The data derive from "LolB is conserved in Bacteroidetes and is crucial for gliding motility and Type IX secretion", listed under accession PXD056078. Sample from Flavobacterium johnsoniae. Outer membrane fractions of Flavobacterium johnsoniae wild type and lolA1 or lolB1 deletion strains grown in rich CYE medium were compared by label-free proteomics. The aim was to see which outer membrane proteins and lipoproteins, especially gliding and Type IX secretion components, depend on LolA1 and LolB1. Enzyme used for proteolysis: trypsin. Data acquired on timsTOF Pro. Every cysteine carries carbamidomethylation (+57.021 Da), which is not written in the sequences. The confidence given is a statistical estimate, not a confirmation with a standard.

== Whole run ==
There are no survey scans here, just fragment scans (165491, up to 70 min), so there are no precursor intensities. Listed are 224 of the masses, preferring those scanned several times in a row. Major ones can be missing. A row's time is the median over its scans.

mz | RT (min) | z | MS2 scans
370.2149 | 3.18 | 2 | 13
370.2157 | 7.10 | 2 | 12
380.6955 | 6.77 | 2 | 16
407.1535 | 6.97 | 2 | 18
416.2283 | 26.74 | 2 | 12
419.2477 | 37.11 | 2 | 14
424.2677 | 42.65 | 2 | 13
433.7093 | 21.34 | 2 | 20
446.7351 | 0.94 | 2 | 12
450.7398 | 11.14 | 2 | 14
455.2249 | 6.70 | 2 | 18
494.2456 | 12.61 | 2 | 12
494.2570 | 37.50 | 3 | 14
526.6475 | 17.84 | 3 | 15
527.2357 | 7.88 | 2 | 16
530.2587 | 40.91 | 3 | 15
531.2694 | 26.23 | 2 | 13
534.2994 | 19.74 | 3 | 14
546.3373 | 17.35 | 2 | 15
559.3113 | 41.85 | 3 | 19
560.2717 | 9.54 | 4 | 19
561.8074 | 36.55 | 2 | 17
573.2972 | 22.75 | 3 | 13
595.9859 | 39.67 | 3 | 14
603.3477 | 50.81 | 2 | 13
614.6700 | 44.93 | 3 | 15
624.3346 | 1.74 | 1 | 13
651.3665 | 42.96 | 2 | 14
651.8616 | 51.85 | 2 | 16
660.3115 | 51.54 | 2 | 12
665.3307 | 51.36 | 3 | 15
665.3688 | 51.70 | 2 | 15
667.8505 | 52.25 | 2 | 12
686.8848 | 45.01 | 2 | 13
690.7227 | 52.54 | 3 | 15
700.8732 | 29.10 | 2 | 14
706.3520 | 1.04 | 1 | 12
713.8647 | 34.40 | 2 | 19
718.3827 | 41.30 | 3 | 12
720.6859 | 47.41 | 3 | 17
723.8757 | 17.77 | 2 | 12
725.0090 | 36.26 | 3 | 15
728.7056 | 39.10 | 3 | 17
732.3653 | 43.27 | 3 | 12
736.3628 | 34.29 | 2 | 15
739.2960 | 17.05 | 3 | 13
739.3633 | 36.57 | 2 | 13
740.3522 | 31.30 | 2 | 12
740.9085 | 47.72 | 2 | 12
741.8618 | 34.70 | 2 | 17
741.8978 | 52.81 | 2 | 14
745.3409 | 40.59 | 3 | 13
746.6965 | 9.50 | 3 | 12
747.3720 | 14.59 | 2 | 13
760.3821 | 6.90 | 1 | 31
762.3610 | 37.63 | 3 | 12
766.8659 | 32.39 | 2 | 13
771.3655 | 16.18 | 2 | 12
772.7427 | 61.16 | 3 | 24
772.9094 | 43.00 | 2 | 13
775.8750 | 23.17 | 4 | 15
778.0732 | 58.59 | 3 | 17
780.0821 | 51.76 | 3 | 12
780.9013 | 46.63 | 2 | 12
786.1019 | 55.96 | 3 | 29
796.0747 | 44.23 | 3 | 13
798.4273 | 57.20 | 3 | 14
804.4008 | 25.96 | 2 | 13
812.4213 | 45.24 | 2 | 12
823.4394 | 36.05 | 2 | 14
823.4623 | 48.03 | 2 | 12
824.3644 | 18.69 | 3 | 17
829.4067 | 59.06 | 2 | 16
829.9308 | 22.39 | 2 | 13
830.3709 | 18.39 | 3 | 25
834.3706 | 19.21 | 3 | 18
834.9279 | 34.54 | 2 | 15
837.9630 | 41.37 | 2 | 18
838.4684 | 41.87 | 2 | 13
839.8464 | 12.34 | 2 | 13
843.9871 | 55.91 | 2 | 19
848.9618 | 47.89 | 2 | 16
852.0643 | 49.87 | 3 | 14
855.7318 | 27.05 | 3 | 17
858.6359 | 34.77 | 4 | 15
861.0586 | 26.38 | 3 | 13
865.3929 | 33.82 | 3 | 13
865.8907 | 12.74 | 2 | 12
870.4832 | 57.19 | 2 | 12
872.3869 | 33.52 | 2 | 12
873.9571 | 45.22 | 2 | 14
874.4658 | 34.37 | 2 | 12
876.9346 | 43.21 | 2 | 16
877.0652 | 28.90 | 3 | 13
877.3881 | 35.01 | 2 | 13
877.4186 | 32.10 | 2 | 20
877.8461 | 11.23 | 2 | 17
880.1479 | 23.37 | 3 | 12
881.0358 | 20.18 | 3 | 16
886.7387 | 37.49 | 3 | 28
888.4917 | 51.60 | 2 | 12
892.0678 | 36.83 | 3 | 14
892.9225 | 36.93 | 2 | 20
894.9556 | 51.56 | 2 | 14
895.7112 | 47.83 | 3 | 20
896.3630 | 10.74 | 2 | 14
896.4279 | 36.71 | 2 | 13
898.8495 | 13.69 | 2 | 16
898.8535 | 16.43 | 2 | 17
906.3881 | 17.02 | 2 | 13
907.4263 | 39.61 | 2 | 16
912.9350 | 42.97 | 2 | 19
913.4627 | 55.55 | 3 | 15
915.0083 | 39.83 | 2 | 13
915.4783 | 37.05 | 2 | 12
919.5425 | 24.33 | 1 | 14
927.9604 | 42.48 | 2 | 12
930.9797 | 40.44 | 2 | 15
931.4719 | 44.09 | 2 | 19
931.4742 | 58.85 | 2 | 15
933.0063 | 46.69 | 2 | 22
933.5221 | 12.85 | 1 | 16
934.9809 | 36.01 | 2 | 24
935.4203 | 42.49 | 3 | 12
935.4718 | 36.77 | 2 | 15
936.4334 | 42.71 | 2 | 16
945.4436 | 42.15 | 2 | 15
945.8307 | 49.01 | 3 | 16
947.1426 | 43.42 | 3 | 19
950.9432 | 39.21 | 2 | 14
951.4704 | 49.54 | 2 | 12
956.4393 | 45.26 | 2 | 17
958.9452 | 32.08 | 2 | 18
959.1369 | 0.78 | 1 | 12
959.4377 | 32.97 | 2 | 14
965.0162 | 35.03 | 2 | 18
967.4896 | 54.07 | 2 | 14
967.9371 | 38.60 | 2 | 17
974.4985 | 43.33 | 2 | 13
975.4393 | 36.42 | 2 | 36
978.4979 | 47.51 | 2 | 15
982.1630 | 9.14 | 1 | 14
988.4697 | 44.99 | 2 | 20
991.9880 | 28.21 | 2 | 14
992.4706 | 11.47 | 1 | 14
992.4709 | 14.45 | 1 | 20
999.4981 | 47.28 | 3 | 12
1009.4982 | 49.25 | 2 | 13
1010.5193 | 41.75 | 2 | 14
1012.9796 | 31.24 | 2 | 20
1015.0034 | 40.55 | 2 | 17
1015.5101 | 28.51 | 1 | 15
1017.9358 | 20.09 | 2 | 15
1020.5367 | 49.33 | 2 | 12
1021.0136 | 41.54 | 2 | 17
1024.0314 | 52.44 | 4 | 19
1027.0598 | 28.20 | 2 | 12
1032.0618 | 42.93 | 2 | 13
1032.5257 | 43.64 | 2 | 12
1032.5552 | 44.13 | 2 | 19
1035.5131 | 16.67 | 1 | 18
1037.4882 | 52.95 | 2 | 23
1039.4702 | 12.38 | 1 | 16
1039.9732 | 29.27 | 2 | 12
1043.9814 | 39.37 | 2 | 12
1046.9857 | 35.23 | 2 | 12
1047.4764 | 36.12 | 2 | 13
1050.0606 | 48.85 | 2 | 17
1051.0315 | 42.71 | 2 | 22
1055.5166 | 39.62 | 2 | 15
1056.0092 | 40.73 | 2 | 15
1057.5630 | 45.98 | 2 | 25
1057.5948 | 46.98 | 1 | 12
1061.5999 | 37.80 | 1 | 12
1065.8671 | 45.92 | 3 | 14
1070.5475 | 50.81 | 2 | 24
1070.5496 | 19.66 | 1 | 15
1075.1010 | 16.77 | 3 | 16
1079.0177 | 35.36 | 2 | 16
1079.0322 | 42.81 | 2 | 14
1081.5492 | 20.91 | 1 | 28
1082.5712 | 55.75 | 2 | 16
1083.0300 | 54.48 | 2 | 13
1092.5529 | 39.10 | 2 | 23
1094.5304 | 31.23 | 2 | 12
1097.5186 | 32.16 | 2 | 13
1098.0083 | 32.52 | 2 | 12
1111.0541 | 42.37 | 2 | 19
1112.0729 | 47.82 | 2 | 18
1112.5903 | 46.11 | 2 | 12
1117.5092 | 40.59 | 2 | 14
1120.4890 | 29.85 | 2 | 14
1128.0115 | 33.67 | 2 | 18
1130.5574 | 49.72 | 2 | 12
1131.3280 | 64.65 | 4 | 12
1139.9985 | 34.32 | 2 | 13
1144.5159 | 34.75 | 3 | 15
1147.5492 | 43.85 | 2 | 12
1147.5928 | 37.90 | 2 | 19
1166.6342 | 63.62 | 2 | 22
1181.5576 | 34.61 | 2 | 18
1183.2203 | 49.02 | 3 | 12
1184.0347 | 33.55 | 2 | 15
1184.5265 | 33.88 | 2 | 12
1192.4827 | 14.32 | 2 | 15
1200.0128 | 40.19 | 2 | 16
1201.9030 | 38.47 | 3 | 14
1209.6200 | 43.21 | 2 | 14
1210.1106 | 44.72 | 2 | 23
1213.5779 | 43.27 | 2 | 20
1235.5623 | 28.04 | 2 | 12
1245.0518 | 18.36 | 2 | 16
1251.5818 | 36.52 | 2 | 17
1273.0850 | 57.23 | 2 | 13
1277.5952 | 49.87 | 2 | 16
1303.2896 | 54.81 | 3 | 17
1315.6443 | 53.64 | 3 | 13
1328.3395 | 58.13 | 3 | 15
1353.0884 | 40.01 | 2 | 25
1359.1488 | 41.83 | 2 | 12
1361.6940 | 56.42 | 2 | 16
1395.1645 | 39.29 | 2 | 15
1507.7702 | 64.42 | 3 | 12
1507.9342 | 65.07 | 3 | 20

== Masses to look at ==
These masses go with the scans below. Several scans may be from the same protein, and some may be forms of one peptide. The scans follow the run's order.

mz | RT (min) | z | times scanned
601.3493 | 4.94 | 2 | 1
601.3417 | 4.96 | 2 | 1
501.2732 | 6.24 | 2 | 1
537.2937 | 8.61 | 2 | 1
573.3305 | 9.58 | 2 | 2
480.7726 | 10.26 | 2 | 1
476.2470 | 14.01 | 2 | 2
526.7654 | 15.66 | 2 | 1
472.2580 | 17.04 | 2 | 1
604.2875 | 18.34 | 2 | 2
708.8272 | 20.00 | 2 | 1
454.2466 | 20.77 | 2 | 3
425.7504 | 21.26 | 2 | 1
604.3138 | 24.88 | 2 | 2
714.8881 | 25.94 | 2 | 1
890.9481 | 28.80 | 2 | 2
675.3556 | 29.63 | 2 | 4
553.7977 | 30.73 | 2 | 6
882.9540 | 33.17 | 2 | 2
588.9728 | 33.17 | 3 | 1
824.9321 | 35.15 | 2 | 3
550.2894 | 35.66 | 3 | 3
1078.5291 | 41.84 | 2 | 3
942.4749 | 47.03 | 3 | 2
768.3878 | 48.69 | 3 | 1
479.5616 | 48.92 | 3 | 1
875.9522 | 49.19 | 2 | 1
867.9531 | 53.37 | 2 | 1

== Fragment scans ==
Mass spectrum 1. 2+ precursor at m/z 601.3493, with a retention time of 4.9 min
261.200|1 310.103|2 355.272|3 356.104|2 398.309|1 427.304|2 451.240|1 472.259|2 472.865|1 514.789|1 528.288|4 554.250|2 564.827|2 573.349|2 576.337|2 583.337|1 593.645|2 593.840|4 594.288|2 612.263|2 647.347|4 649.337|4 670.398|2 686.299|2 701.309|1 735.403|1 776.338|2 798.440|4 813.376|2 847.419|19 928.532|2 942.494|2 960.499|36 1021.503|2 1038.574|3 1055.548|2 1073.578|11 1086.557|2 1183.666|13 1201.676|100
Peptide matches: {"KIIAENEKEK": "fairly high"}
Protein: Septal ring factor EnvC, activator of murein hydrolases AmiA and AmiB (SAMN05444388_101879, A0A1M5HIX9)
Ions assigned: 355.272 b(3)+, 528.288 b(9)++, 647.347 y(5)+, 798.440 b(7)+, 847.419 y(7)+, 942.494 y(8)-H2O+, 960.499 y(8)+, 1073.578 y(9)+, 1201.676 precursor+

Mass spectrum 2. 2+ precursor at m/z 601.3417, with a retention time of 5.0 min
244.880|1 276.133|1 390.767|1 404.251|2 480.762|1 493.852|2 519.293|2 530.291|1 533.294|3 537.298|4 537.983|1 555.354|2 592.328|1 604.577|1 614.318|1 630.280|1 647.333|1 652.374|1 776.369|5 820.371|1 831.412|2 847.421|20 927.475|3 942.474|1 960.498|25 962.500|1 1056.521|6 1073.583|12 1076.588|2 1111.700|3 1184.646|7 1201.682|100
Same precursor as scan 1 and at about the same time. The peaks in common include that scan's y(5)+, y(7)+, y(8)+ and y(9)+.
Peptide matches: {"KIIAENEKEK": "high"}
Protein: Septal ring factor EnvC, activator of murein hydrolases AmiA and AmiB (SAMN05444388_101879, A0A1M5HIX9)
Ions assigned: 404.251 y(3)+, 480.762 y(8)++, 519.293 b(9)-H2O++, 533.294 y(4)+, 537.298 y(9)++, 555.354 b(5)+, 592.328 precursor-H2O++, 647.333 y(5)+, 652.374 b(6)-NH3+, 776.369 y(6)+, 847.421 y(7)+, 942.474 y(8)-H2O+, 960.498 y(8)+, 1073.583 y(9)+, 1201.682 precursor+

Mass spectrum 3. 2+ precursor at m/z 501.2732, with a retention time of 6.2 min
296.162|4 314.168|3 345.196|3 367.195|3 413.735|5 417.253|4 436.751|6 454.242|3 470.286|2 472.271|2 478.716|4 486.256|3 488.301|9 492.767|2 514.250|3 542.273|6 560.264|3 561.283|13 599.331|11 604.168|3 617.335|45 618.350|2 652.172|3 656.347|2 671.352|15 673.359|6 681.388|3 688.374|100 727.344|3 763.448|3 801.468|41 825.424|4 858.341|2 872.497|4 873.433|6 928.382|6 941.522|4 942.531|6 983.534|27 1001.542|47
Peptide matches: {"EAIAEANRK": "high"}
Protein: Septal ring factor EnvC, activator of murein hydrolases AmiA and AmiB (SAMN05444388_101879, A0A1M5HIX9)
Ions assigned: 296.162 b(3)-H2O+, 314.168 b(3)+, 367.195 b(4)-H2O+, 417.253 y(3)+, 436.751 y(8)++, 470.286 y(4)-H2O+, 486.256 a(5)+, 488.301 y(4)+, 492.767 precursor-NH3++, 514.250 b(5)+, 599.331 y(5)-H2O+, 617.335 y(5)+, 671.352 y(6)-NH3+, 688.374 y(6)+, 801.468 y(7)+, 872.497 y(8)+, 1001.542 precursor+

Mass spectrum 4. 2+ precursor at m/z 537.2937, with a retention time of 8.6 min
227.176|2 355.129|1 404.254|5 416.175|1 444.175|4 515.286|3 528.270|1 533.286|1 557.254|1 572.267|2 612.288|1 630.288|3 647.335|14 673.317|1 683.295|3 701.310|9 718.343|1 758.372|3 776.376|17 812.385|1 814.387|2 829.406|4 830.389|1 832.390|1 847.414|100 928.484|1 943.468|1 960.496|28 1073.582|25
Compared with scan 2, this peptide measures about 128.10 Da lighter. Recurring here: that scan's y(3)+, y(4)+, y(5)+, y(6)+, y(7)+ and y(8)+.
Peptide matches: {"IIAENEKEK": "high"}
Protein: Septal ring factor EnvC, activator of murein hydrolases AmiA and AmiB (SAMN05444388_101879, A0A1M5HIX9)
Ions assigned: 227.176 b(2)+, 404.254 y(3)+, 444.175 AENE internal, 515.286 y(4)-H2O+, 533.286 y(4)+, 647.335 y(5)+, 758.372 y(6)-H2O+, 776.376 y(6)+, 829.406 y(7)-H2O+, 830.389 y(7)-NH3+, 847.414 y(7)+, 943.468 y(8)-NH3+, 960.496 y(8)+, 1073.582 precursor+

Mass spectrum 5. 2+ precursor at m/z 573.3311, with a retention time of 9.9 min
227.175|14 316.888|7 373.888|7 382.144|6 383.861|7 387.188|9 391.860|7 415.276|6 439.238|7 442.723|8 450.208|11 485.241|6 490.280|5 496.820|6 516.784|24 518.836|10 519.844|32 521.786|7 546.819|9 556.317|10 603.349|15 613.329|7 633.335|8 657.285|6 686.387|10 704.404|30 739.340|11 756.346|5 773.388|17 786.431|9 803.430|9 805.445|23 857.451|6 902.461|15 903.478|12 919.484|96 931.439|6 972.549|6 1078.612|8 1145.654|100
Peptide matches: {"LINTTAKQEK": "high"}
Protein: Septal ring factor EnvC, activator of murein hydrolases AmiA and AmiB (SAMN05444388_101879, A0A1M5HIX9)
Ions assigned: 227.175 b(2)+, 387.188 y(3)-NH3+, 516.784 y(9)++, 603.349 y(5)+, 686.387 y(6)-H2O+, 704.404 y(6)+, 805.445 y(7)+, 902.461 y(8)-NH3+, 919.484 y(8)+, 1145.654 precursor+

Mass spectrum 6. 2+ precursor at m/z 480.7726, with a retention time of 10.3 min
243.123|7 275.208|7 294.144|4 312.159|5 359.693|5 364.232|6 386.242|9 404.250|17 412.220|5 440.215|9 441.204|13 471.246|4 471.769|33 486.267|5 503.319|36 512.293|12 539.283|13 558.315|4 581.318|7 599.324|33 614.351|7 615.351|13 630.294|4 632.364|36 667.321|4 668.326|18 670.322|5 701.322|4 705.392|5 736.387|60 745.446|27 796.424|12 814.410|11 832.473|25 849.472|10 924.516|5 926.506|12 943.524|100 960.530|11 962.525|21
Peptide matches: {"QSLEVEKK": "high"}
Protein: Septal ring factor EnvC, activator of murein hydrolases AmiA and AmiB (SAMN05444388_101879, A0A1M5HIX9)
Ions assigned: 275.208 y(2)+, 312.159 b(3)-NH3+, 386.242 y(3)-H2O+, 404.250 y(3)+, 440.215 b(4)-H2O+, 471.246 LEVE internal, 471.769 precursor-H2O++, 503.319 y(4)+, 539.283 b(5)-H2O+, 614.351 y(5)-H2O+, 632.364 y(5)+, 668.326 b(6)-H2O+, 745.446 y(6)+, 796.424 b(7)-H2O+, 832.473 y(7)+, 960.530 precursor+

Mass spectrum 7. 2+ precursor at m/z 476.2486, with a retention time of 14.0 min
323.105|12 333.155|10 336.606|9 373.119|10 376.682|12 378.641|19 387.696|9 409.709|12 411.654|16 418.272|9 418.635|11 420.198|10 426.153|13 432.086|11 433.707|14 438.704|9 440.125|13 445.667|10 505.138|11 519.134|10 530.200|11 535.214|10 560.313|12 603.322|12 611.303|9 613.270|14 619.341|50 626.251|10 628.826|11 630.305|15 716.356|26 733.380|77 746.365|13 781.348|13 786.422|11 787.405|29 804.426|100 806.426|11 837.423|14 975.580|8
Peptide matches: {"FANNSTGIK": "high"}
Protein: Uronate isomerase (uxaC, A5FC03)
Ions assigned: 333.155 b(3)+, 418.272 y(4)+, 619.341 y(6)+, 716.356 y(7)-NH3+, 733.380 y(7)+, 786.422 y(8)-H2O+, 787.405 y(8)-NH3+, 804.426 y(8)+

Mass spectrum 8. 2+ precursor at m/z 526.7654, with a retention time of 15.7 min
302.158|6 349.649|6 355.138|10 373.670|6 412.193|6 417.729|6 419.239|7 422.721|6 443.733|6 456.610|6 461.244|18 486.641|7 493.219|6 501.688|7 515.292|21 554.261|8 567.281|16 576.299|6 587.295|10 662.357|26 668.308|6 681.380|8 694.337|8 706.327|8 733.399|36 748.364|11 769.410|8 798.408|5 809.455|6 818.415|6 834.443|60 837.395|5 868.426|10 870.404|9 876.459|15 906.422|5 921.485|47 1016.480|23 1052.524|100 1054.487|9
Peptide matches: {"MSTAFRPDK": "high"}
Protein: Uronate isomerase (uxaC, A5FC03)
Ions assigned: 417.729 y(7)++, 461.244 y(8)++, 515.292 y(4)+, 662.357 y(5)+, 694.337 b(6)+, 733.399 y(6)+, 834.443 y(7)+, 906.422 b(8)+, 921.485 y(8)+, 1052.524 precursor+

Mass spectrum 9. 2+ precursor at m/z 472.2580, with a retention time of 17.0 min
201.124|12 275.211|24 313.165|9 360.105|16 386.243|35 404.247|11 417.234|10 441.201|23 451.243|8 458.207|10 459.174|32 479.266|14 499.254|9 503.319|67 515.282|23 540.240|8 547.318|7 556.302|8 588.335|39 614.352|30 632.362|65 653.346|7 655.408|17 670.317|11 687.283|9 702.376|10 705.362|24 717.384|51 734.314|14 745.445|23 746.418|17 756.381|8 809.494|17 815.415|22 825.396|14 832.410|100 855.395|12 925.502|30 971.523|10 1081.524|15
Against scan 6, this peptide measures about 17.03 Da lighter. Recurring here: that scan's y(2)+, y(3)+, y(4)+, y(5)+ and y(6)+.
Peptide matches: {"[Gln->pyro-Glu]-QSLEVEKK": "high"}
Protein: Septal ring factor EnvC, activator of murein hydrolases AmiA and AmiB (SAMN05444388_101879, A0A1M5HIX9)
Ions assigned: 275.211 y(2)+, 386.243 y(3)-H2O+, 404.247 y(3)+, 441.201 b(4)+, 503.319 y(4)+, 614.352 y(5)-H2O+, 632.362 y(5)+, 745.445 y(6)+

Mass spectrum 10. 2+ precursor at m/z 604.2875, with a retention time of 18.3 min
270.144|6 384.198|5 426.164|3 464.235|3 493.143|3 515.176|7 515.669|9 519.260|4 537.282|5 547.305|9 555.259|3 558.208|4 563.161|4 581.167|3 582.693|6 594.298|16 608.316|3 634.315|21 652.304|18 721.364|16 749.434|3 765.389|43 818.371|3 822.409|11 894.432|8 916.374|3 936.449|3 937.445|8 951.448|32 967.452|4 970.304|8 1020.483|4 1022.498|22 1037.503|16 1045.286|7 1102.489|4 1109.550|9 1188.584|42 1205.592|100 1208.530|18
Peptide matches: no confident match

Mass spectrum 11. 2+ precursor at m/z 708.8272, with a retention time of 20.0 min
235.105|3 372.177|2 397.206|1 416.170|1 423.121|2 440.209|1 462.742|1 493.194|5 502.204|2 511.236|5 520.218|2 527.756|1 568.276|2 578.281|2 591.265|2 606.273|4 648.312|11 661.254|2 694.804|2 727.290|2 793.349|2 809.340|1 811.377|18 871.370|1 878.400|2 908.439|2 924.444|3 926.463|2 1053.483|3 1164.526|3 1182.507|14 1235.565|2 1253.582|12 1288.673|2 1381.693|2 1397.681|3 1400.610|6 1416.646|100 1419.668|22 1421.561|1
Peptide matches: {"YAEELYHNYSK": "high"}
Protein: Uronate isomerase (uxaC, A5FC03)
Ions assigned: 235.105 b(2)+, 372.177 EEL internal, 397.206 y(3)+, 493.194 b(4)+, 502.204 b(8)-NH3++, 578.281 a(5)+, 606.273 b(5)+, 648.312 y(5)+, 793.349 y(6)-H2O+, 811.377 y(6)+, 924.444 y(7)+, 1053.483 y(8)+, 1164.526 y(9)-H2O+, 1235.565 y(10)-H2O+, 1253.582 y(10)+

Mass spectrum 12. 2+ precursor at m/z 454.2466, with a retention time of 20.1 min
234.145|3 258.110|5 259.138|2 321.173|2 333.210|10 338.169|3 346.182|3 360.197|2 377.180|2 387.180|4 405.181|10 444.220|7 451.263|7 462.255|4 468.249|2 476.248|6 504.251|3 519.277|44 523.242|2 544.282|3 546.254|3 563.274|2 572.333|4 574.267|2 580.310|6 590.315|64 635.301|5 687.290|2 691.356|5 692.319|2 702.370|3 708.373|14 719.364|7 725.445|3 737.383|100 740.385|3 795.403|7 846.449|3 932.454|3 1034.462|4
Peptide matches: {"AVFAGEVSK": "high"}
Protein: Septal ring factor EnvC, activator of murein hydrolases AmiA and AmiB (SAMN05444388_101879, A0A1M5HIX9)
Ions assigned: 234.145 y(2)+, 258.110 AGE internal, 333.210 y(3)+, 462.255 y(4)+, 519.277 y(5)+, 590.315 y(6)+, 737.383 y(7)+

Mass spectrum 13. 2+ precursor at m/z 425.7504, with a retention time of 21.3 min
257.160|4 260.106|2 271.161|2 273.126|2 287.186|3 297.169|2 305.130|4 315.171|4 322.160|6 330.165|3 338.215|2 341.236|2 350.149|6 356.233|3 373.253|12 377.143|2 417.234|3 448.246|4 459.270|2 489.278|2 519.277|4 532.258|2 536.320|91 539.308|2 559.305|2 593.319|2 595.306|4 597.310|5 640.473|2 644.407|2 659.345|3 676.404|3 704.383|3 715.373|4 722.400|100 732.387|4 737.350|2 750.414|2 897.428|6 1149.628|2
Peptide matches: none found

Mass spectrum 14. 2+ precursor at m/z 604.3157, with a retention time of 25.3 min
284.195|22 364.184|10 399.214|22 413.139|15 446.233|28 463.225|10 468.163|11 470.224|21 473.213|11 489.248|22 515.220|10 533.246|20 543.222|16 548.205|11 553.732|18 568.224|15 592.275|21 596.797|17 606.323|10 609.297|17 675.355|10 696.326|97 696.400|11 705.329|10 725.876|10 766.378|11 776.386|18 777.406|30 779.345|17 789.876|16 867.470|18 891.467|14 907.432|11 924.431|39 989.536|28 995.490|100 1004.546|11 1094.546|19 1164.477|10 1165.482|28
Peptide matches: {"LVADISYNNAK": "high"}
Protein: Uronate isomerase (uxaC, A5FC03)
Ions assigned: 284.195 b(3)+, 364.184 ISY internal, 399.214 b(4)+, 446.233 y(4)+, 592.275 y(5)-NH3+, 609.297 y(5)+, 696.326 y(6)+, 924.431 y(8)+, 995.490 y(9)+, 1094.546 y(10)+

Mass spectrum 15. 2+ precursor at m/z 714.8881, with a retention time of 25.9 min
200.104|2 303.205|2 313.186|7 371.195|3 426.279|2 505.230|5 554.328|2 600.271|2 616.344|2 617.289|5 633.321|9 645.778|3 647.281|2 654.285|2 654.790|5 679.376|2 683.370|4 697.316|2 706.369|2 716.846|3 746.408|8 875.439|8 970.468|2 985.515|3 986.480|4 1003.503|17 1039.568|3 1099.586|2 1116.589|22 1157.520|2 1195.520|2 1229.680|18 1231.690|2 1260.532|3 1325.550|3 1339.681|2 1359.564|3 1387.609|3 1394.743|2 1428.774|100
Peptide matches: {"AQILQEIKDNEK": "high"}
Protein: Septal ring factor EnvC, activator of murein hydrolases AmiA and AmiB (SAMN05444388_101879, A0A1M5HIX9)
Ions assigned: 200.104 b(2)+, 313.186 b(3)+, 371.195 LQE internal, 426.279 b(4)+, 505.230 y(4)+, 554.328 b(5)+, 633.321 y(5)+, 679.376 y(11)++, 683.370 b(6)+, 706.369 precursor-NH3++, 746.408 y(6)+, 875.439 y(7)+, 986.480 y(8)-NH3+, 1003.503 y(8)+, 1039.568 b(9)+, 1116.589 y(9)+, 1229.680 y(10)+, 1428.774 precursor+

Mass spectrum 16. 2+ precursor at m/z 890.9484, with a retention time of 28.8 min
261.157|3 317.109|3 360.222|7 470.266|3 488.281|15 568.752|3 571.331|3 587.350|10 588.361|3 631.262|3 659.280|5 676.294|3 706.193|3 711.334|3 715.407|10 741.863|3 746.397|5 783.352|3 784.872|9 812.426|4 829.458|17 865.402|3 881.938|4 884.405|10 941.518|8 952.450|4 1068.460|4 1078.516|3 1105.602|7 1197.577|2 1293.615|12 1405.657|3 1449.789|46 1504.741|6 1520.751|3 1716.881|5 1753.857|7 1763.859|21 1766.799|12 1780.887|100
Peptide matches: {"VLSNDM[Oxidation]YINQVQVNK": "high"}
Protein: Septal ring factor EnvC, activator of murein hydrolases AmiA and AmiB (SAMN05444388_101879, A0A1M5HIX9)
Ions assigned: 261.157 y(2)+, 317.109 SND internal, 360.222 y(3)+, 488.281 y(4)+, 587.350 y(5)+, 659.280 b(6)-NH3+, 676.294 b(6)+, 715.407 y(6)+, 784.872 y(13)++, 812.426 y(7)-NH3+, 829.458 y(7)+, 881.938 precursor-H2O++, 952.450 b(8)+, 1105.602 y(9)+, 1293.615 b(11)+, 1504.741 y(13)-CH4SO+, 1520.751 b(13)+, 1780.887 precursor+

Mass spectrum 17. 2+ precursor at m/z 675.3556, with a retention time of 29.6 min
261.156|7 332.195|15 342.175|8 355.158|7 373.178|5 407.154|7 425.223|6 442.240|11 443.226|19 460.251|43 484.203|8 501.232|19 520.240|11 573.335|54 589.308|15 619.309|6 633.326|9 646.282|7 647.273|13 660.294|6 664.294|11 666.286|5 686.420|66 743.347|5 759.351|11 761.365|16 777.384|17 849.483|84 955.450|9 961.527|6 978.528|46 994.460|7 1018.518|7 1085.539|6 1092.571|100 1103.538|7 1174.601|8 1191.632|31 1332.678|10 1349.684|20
Peptide matches: {"SAVNEYLIQANK": "high"}
Protein: Septal ring factor EnvC, activator of murein hydrolases AmiA and AmiB (SAMN05444388_101879, A0A1M5HIX9)
Ions assigned: 261.156 y(2)+, 332.195 y(3)+, 355.158 b(4)-NH3+, 407.154 NEY internal, 442.240 y(4)-H2O+, 443.226 y(4)-NH3+, 460.251 y(4)+, 484.203 b(5)-NH3+, 501.232 b(5)+, 520.240 NEYL internal, 573.335 y(5)+, 646.282 b(6)-H2O+, 647.273 b(6)-NH3+, 664.294 b(6)+, 686.420 y(6)+, 777.384 b(7)+, 849.483 y(7)+, 978.528 y(8)+, 1018.518 b(9)+, 1092.571 y(9)+, 1174.601 y(10)-NH3+, 1191.632 y(10)+

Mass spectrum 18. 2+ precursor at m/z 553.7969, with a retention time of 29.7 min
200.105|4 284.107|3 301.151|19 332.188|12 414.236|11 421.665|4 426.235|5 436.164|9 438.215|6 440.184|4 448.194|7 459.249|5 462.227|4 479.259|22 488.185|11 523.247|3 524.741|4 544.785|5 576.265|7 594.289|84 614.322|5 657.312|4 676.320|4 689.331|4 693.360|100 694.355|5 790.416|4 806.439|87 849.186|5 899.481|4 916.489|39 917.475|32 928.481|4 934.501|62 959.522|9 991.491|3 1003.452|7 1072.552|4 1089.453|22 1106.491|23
Peptide matches: {"TAQLVDFNAK": "high"}
Protein: Septal ring factor EnvC, activator of murein hydrolases AmiA and AmiB (SAMN05444388_101879, A0A1M5HIX9)
Ions assigned: 200.105 AQ internal, 301.151 b(3)+, 332.188 y(3)+, 414.236 b(4)+, 459.249 y(8)-NH3++, 462.227 y(4)-NH3+, 479.259 y(4)+, 544.785 precursor-H2O++, 594.289 y(5)+, 676.320 y(6)-NH3+, 693.360 y(6)+, 806.439 y(7)+, 916.489 y(8)-H2O+, 917.475 y(8)-NH3+, 934.501 y(8)+

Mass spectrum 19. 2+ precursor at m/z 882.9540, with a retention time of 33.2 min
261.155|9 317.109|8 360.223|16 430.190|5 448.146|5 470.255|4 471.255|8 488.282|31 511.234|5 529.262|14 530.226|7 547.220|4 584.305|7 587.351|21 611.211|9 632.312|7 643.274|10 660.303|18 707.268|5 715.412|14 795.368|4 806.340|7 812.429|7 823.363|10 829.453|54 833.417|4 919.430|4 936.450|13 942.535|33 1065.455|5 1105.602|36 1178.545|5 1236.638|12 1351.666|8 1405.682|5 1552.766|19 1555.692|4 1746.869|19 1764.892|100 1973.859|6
Against scan 16, the neutral mass is about 15.99 Da lighter. Recurring here: scan 16's y(2)+, y(3)+, y(4)+, y(5)+, y(6)+, y(7)+ and y(9)+. Moved by the same mass: scan 16's b(6)+ to 660.303, b(8)+ to 936.450.
Peptide matches: {"VLSNDMYINQVQVNK": "high"}
Protein: Septal ring factor EnvC, activator of murein hydrolases AmiA and AmiB (SAMN05444388_101879, A0A1M5HIX9)
Ions assigned: 261.155 y(2)+, 317.109 SND internal, 360.223 y(3)+, 430.190 LSND internal, 448.146 SNDM internal, 471.255 y(4)-NH3+, 488.282 y(4)+, 529.262 b(5)+, 587.351 y(5)+, 643.274 b(6)-NH3+, 660.303 b(6)+, 715.412 y(6)+, 795.368 a(7)+, 806.340 b(7)-NH3+, 812.429 y(7)-NH3+, 823.363 b(7)+, 829.453 y(7)+, 833.417 y(14)++, 919.430 b(8)-NH3+, 936.450 b(8)+, 942.535 y(8)+, 1105.602 y(9)+, 1178.545 b(10)+, 1236.638 y(10)+, 1351.666 y(11)+, 1405.682 b(12)+, 1764.892 precursor+

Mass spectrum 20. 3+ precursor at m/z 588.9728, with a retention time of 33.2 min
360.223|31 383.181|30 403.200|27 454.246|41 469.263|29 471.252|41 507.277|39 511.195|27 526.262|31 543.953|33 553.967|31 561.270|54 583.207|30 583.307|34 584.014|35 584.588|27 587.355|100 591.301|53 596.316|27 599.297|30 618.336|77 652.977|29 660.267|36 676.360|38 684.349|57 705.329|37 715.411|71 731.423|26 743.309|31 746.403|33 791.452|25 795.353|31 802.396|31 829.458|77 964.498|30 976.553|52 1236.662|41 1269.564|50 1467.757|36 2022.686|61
The same neutral mass as scan 19, at another charge and at about the same time. The peaks in common include scan 19's y(3)+, y(5)+, y(6)+, y(7)+ and y(10)+.
Peptide matches: {"VLSNDMYINQVQVNK": "fairly high"}
Protein: Septal ring factor EnvC, activator of murein hydrolases AmiA and AmiB (SAMN05444388_101879, A0A1M5HIX9)
Ions assigned: 360.223 y(3)+, 471.252 y(4)-NH3+, 583.307 precursor-NH3+++, 587.355 y(5)+, 715.411 y(6)+, 829.458 y(7)+, 1236.662 y(10)+

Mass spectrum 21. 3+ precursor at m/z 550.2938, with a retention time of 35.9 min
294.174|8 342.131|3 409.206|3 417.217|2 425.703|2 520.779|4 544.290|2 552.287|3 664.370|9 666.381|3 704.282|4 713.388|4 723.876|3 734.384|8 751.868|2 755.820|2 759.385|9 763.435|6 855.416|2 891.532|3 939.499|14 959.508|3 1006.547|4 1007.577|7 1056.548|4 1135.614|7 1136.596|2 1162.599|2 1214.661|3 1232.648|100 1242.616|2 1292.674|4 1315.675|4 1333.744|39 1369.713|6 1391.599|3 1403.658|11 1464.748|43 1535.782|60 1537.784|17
Peptide matches: {"IAMTPEDKVLAADFK": "high"}
Protein: Septal ring factor EnvC, activator of murein hydrolases AmiA and AmiB (SAMN05444388_101879, A0A1M5HIX9)
Ions assigned: 342.131 PED internal, 409.206 y(3)+, 417.217 b(4)+, 544.290 precursor-H2O+++, 664.370 y(6)+, 723.876 y(13)-H2O++, 751.868 b(14)++, 759.385 y(14)-H2O++, 763.435 y(7)+, 891.532 y(8)+, 1006.547 y(9)+, 1135.614 y(10)+, 1214.661 y(11)-H2O+, 1232.648 y(11)+, 1315.675 y(12)-H2O+, 1464.748 y(13)+, 1535.782 y(14)+

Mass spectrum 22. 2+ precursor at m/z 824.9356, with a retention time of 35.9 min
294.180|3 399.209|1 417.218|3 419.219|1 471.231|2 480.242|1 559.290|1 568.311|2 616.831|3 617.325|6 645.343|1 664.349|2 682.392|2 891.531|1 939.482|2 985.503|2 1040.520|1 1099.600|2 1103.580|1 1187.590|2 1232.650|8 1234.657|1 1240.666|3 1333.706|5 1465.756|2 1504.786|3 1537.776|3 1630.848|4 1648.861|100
The same neutral mass as scan 21, at another charge and at about the same time. Shared peaks include scan 21's b(4)+, y(8)+ and y(11)+.
Peptide matches: {"IAMTPEDKVLAADFK": "high"}
Protein: Septal ring factor EnvC, activator of murein hydrolases AmiA and AmiB (SAMN05444388_101879, A0A1M5HIX9)
Ions assigned: 294.180 y(2)+, 399.209 b(4)-H2O+, 417.218 b(4)+, 480.242 y(4)+, 559.290 y(10)-H2O++, 568.311 y(10)++, 616.831 y(11)++, 891.531 y(8)+, 985.503 b(9)+, 1232.650 y(11)+, 1240.666 b(12)+, 1333.706 y(12)+, 1648.861 precursor+

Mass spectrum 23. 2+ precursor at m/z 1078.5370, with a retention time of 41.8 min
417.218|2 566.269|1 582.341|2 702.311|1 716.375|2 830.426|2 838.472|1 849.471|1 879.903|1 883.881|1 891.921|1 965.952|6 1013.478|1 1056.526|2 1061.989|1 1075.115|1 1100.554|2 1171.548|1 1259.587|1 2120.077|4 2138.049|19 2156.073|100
Peptide matches: {"LILQNTTNSDPENWLQNR": "fairly high"}
Protein: Septal ring factor EnvC, activator of murein hydrolases AmiA and AmiB (SAMN05444388_101879, A0A1M5HIX9)
Ions assigned: 417.218 y(3)+, 716.375 y(5)+, 830.426 y(6)+, 1013.478 y(17)-NH3++, 1056.526 y(8)+, 1100.554 b(10)+, 1171.548 y(9)+, 2156.073 precursor+

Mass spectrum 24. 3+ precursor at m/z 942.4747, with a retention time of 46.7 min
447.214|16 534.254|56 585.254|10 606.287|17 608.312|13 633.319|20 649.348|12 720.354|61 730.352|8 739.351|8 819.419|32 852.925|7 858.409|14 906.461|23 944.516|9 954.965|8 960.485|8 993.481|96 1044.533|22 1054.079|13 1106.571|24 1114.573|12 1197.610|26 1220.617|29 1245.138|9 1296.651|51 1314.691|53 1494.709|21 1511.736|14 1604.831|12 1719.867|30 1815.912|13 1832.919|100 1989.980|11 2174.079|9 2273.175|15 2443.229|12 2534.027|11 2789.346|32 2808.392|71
Peptide matches: {"AVVIQHGDFFTVYQNLSSVSVSQGDK": "fairly high"}
Protein: Septal ring factor EnvC, activator of murein hydrolases AmiA and AmiB (SAMN05444388_101879, A0A1M5HIX9)
Ions assigned: 447.214 y(4)+, 534.254 y(5)+, 608.312 b(11)++, 633.319 y(6)+, 720.354 y(7)+, 819.419 y(8)+, 906.461 y(9)+, 960.485 b(17)++, 993.481 y(10)+, 1044.533 b(19)-H2O++, 1106.571 y(11)+, 1114.573 b(10)+, 1197.610 b(11)-H2O+, 1220.617 y(12)+, 1245.138 b(23)-H2O++, 1296.651 b(12)-H2O+, 1314.691 b(12)+, 1494.709 y(14)-NH3+, 1511.736 y(14)+, 1719.867 b(15)+, 1815.912 b(16)-NH3+, 1832.919 b(16)+, 1989.980 b(18)-NH3+

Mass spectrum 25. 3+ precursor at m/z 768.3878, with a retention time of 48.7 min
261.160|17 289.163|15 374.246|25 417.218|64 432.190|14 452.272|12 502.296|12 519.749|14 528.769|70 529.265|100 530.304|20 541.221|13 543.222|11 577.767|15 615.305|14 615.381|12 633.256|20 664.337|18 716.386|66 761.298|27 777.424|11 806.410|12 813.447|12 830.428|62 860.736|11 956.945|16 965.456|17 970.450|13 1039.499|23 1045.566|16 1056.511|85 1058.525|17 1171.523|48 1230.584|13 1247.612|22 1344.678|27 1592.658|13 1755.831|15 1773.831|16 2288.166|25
Compared with scan 23, the neutral mass is about 147.08 Da heavier. Recurring here: scan 23's y(3)+, y(5)+, y(6)+ and y(8)+. Moved by the same mass: scan 23's b(10)+ to 1247.612 (b(11)+ here).
Peptide matches: {"FLILQNTTNSDPENWLQNR": "high"}
Protein: Septal ring factor EnvC, activator of murein hydrolases AmiA and AmiB (SAMN05444388_101879, A0A1M5HIX9)
Ions assigned: 261.160 b(2)+, 289.163 y(2)+, 374.246 b(3)+, 417.218 y(3)+, 519.749 y(8)-H2O++, 528.769 y(8)++, 530.304 y(4)+, 577.767 y(9)-NH3++, 615.381 b(5)+, 716.386 y(5)+, 813.447 b(7)-NH3+, 830.428 y(6)+, 956.945 y(16)-NH3++, 965.456 y(16)++, 1039.499 y(8)-NH3+, 1045.566 b(9)+, 1056.511 y(8)+, 1230.584 b(11)-NH3+, 1247.612 b(11)+, 1344.678 b(12)+, 1755.831 b(15)-H2O+, 1773.831 b(15)+

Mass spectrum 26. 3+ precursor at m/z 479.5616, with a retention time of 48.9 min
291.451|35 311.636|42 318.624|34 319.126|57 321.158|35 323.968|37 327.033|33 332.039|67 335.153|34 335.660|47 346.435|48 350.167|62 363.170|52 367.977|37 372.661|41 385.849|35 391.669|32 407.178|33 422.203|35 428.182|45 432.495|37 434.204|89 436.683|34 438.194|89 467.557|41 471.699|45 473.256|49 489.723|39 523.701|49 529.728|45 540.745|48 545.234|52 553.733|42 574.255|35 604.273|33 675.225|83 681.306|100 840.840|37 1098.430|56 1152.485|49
Peptide matches: unidentified

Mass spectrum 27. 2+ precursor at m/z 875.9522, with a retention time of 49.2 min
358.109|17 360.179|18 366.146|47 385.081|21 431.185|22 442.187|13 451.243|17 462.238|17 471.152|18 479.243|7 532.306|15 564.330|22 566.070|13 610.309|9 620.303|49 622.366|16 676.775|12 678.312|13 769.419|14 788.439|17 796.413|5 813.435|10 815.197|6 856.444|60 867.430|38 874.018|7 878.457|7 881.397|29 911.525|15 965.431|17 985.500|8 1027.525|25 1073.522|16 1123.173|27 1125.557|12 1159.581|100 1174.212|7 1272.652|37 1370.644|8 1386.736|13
Peptide matches: {"AM[Oxidation]FILSSESFLQAYK": "fairly high"}
Protein: Septal ring factor EnvC, activator of murein hydrolases AmiA and AmiB (SAMN05444388_101879, A0A1M5HIX9)
Ions assigned: 366.146 b(3)+, 622.366 y(5)+, 769.419 y(6)+, 856.444 y(7)+, 867.430 precursor-NH3++, 985.500 y(8)+, 1159.581 y(10)+, 1272.652 y(11)+, 1370.644 b(12)+

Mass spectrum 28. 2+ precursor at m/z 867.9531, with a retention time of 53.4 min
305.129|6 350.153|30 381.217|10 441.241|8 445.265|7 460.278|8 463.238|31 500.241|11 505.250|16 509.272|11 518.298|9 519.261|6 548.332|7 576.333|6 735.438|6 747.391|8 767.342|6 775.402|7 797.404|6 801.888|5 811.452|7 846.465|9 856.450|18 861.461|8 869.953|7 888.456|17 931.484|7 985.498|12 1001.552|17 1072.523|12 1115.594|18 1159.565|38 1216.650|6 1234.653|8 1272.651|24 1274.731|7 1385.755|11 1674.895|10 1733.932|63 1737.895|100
Relative to scan 27, this peptide measures about 16.00 Da lighter. Shared peaks include that scan's y(7)+, y(8)+, y(10)+ and y(11)+. Shifted by that mass: that scan's b(3)+ to 350.153.
Peptide matches: {"AMFILSSESFLQAYK": "fairly high"}
Protein: Septal ring factor EnvC, activator of murein hydrolases AmiA and AmiB (SAMN05444388_101879, A0A1M5HIX9)
Ions assigned: 350.153 b(3)+, 381.217 y(3)+, 463.238 b(4)+, 509.272 y(4)+, 856.450 y(7)+, 985.498 y(8)+, 1072.523 y(9)+, 1159.565 y(10)+, 1272.651 y(11)+
Looks chimeric with: LFGSITNIDIAEALEK (2+), giving 460.278 y(4)+, 518.298 b(5)+, 1001.552 y(9)+, 1115.594 y(10)+, 1216.650 y(11)+

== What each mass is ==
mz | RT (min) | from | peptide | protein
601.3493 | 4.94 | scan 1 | KIIAENEKEK | Septal ring factor EnvC, activator of murein hydrolases AmiA and AmiB (A0A1M5HIX9)
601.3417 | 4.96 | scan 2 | KIIAENEKEK | Septal ring factor EnvC, activator of murein hydrolases AmiA and AmiB (A0A1M5HIX9)
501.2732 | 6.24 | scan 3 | EAIAEANRK | Septal ring factor EnvC, activator of murein hydrolases AmiA and AmiB (A0A1M5HIX9)
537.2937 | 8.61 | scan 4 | IIAENEKEK | Septal ring factor EnvC, activator of murein hydrolases AmiA and AmiB (A0A1M5HIX9)
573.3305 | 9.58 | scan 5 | LINTTAKQEK | Septal ring factor EnvC, activator of murein hydrolases AmiA and AmiB (A0A1M5HIX9)
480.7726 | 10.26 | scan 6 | QSLEVEKK | Septal ring factor EnvC, activator of murein hydrolases AmiA and AmiB (A0A1M5HIX9)
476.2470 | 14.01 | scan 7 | FANNSTGIK | uxaC
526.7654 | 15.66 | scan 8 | MSTAFRPDK | uxaC
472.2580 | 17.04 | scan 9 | [Gln->pyro-Glu]-QSLEVEKK | Septal ring factor EnvC, activator of murein hydrolases AmiA and AmiB (A0A1M5HIX9)
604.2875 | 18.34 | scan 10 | no label | -
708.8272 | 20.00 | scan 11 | YAEELYHNYSK | uxaC
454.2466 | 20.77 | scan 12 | AVFAGEVSK | Septal ring factor EnvC, activator of murein hydrolases AmiA and AmiB (A0A1M5HIX9)
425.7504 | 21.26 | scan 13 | no label | -
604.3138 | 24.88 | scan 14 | LVADISYNNAK | uxaC
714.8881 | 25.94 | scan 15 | AQILQEIKDNEK | Septal ring factor EnvC, activator of murein hydrolases AmiA and AmiB (A0A1M5HIX9)
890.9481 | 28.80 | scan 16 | VLSNDM[Oxidation]YINQVQVNK | Septal ring factor EnvC, activator of murein hydrolases AmiA and AmiB (A0A1M5HIX9)
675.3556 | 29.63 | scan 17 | SAVNEYLIQANK | Septal ring factor EnvC, activator of murein hydrolases AmiA and AmiB (A0A1M5HIX9)
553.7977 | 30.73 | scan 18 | TAQLVDFNAK | Septal ring factor EnvC, activator of murein hydrolases AmiA and AmiB (A0A1M5HIX9)
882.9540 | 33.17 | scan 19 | VLSNDMYINQVQVNK | Septal ring factor EnvC, activator of murein hydrolases AmiA and AmiB (A0A1M5HIX9)
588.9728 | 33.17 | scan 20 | VLSNDMYINQVQVNK | Septal ring factor EnvC, activator of murein hydrolases AmiA and AmiB (A0A1M5HIX9)
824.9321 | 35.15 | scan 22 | IAMTPEDKVLAADFK | Septal ring factor EnvC, activator of murein hydrolases AmiA and AmiB (A0A1M5HIX9)
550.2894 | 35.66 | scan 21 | IAMTPEDKVLAADFK | Septal ring factor EnvC, activator of murein hydrolases AmiA and AmiB (A0A1M5HIX9)
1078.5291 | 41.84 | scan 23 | LILQNTTNSDPENWLQNR | Septal ring factor EnvC, activator of murein hydrolases AmiA and AmiB (A0A1M5HIX9)
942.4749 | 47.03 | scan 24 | AVVIQHGDFFTVYQNLSSVSVSQGDK | Septal ring factor EnvC, activator of murein hydrolases AmiA and AmiB (A0A1M5HIX9)
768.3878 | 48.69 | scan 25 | FLILQNTTNSDPENWLQNR | Septal ring factor EnvC, activator of murein hydrolases AmiA and AmiB (A0A1M5HIX9)
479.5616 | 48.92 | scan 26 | no label | -
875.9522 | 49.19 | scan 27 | AM[Oxidation]FILSSESFLQAYK | Septal ring factor EnvC, activator of murein hydrolases AmiA and AmiB (A0A1M5HIX9)
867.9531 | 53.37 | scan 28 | AMFILSSESFLQAYK | Septal ring factor EnvC, activator of murein hydrolases AmiA and AmiB (A0A1M5HIX9)

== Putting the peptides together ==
- Scans 1, 2, 3, 4, 5, 6, 9, 12, 15, 16, 17, 18, 19, 20, 21, 22, 23, 24, 25, 27 and 28: 15 peptides of Septal ring factor EnvC, activator of murein hydrolases AmiA and AmiB (SAMN05444388_101879, A0A1M5HIX9). These scans cover residues 32-43, 54-65, 72-96, 125-139, 162-171, 181-198, 238-246, 270-284, 333-341, 351-376 and 399-417 of its 417 residues.
- Scans 7, 8, 11 and 14: 4 peptides of Uronate isomerase (uxaC, A5FC03). These scans cover residues 17-27, 171-188 and 452-462 of its 467 residues.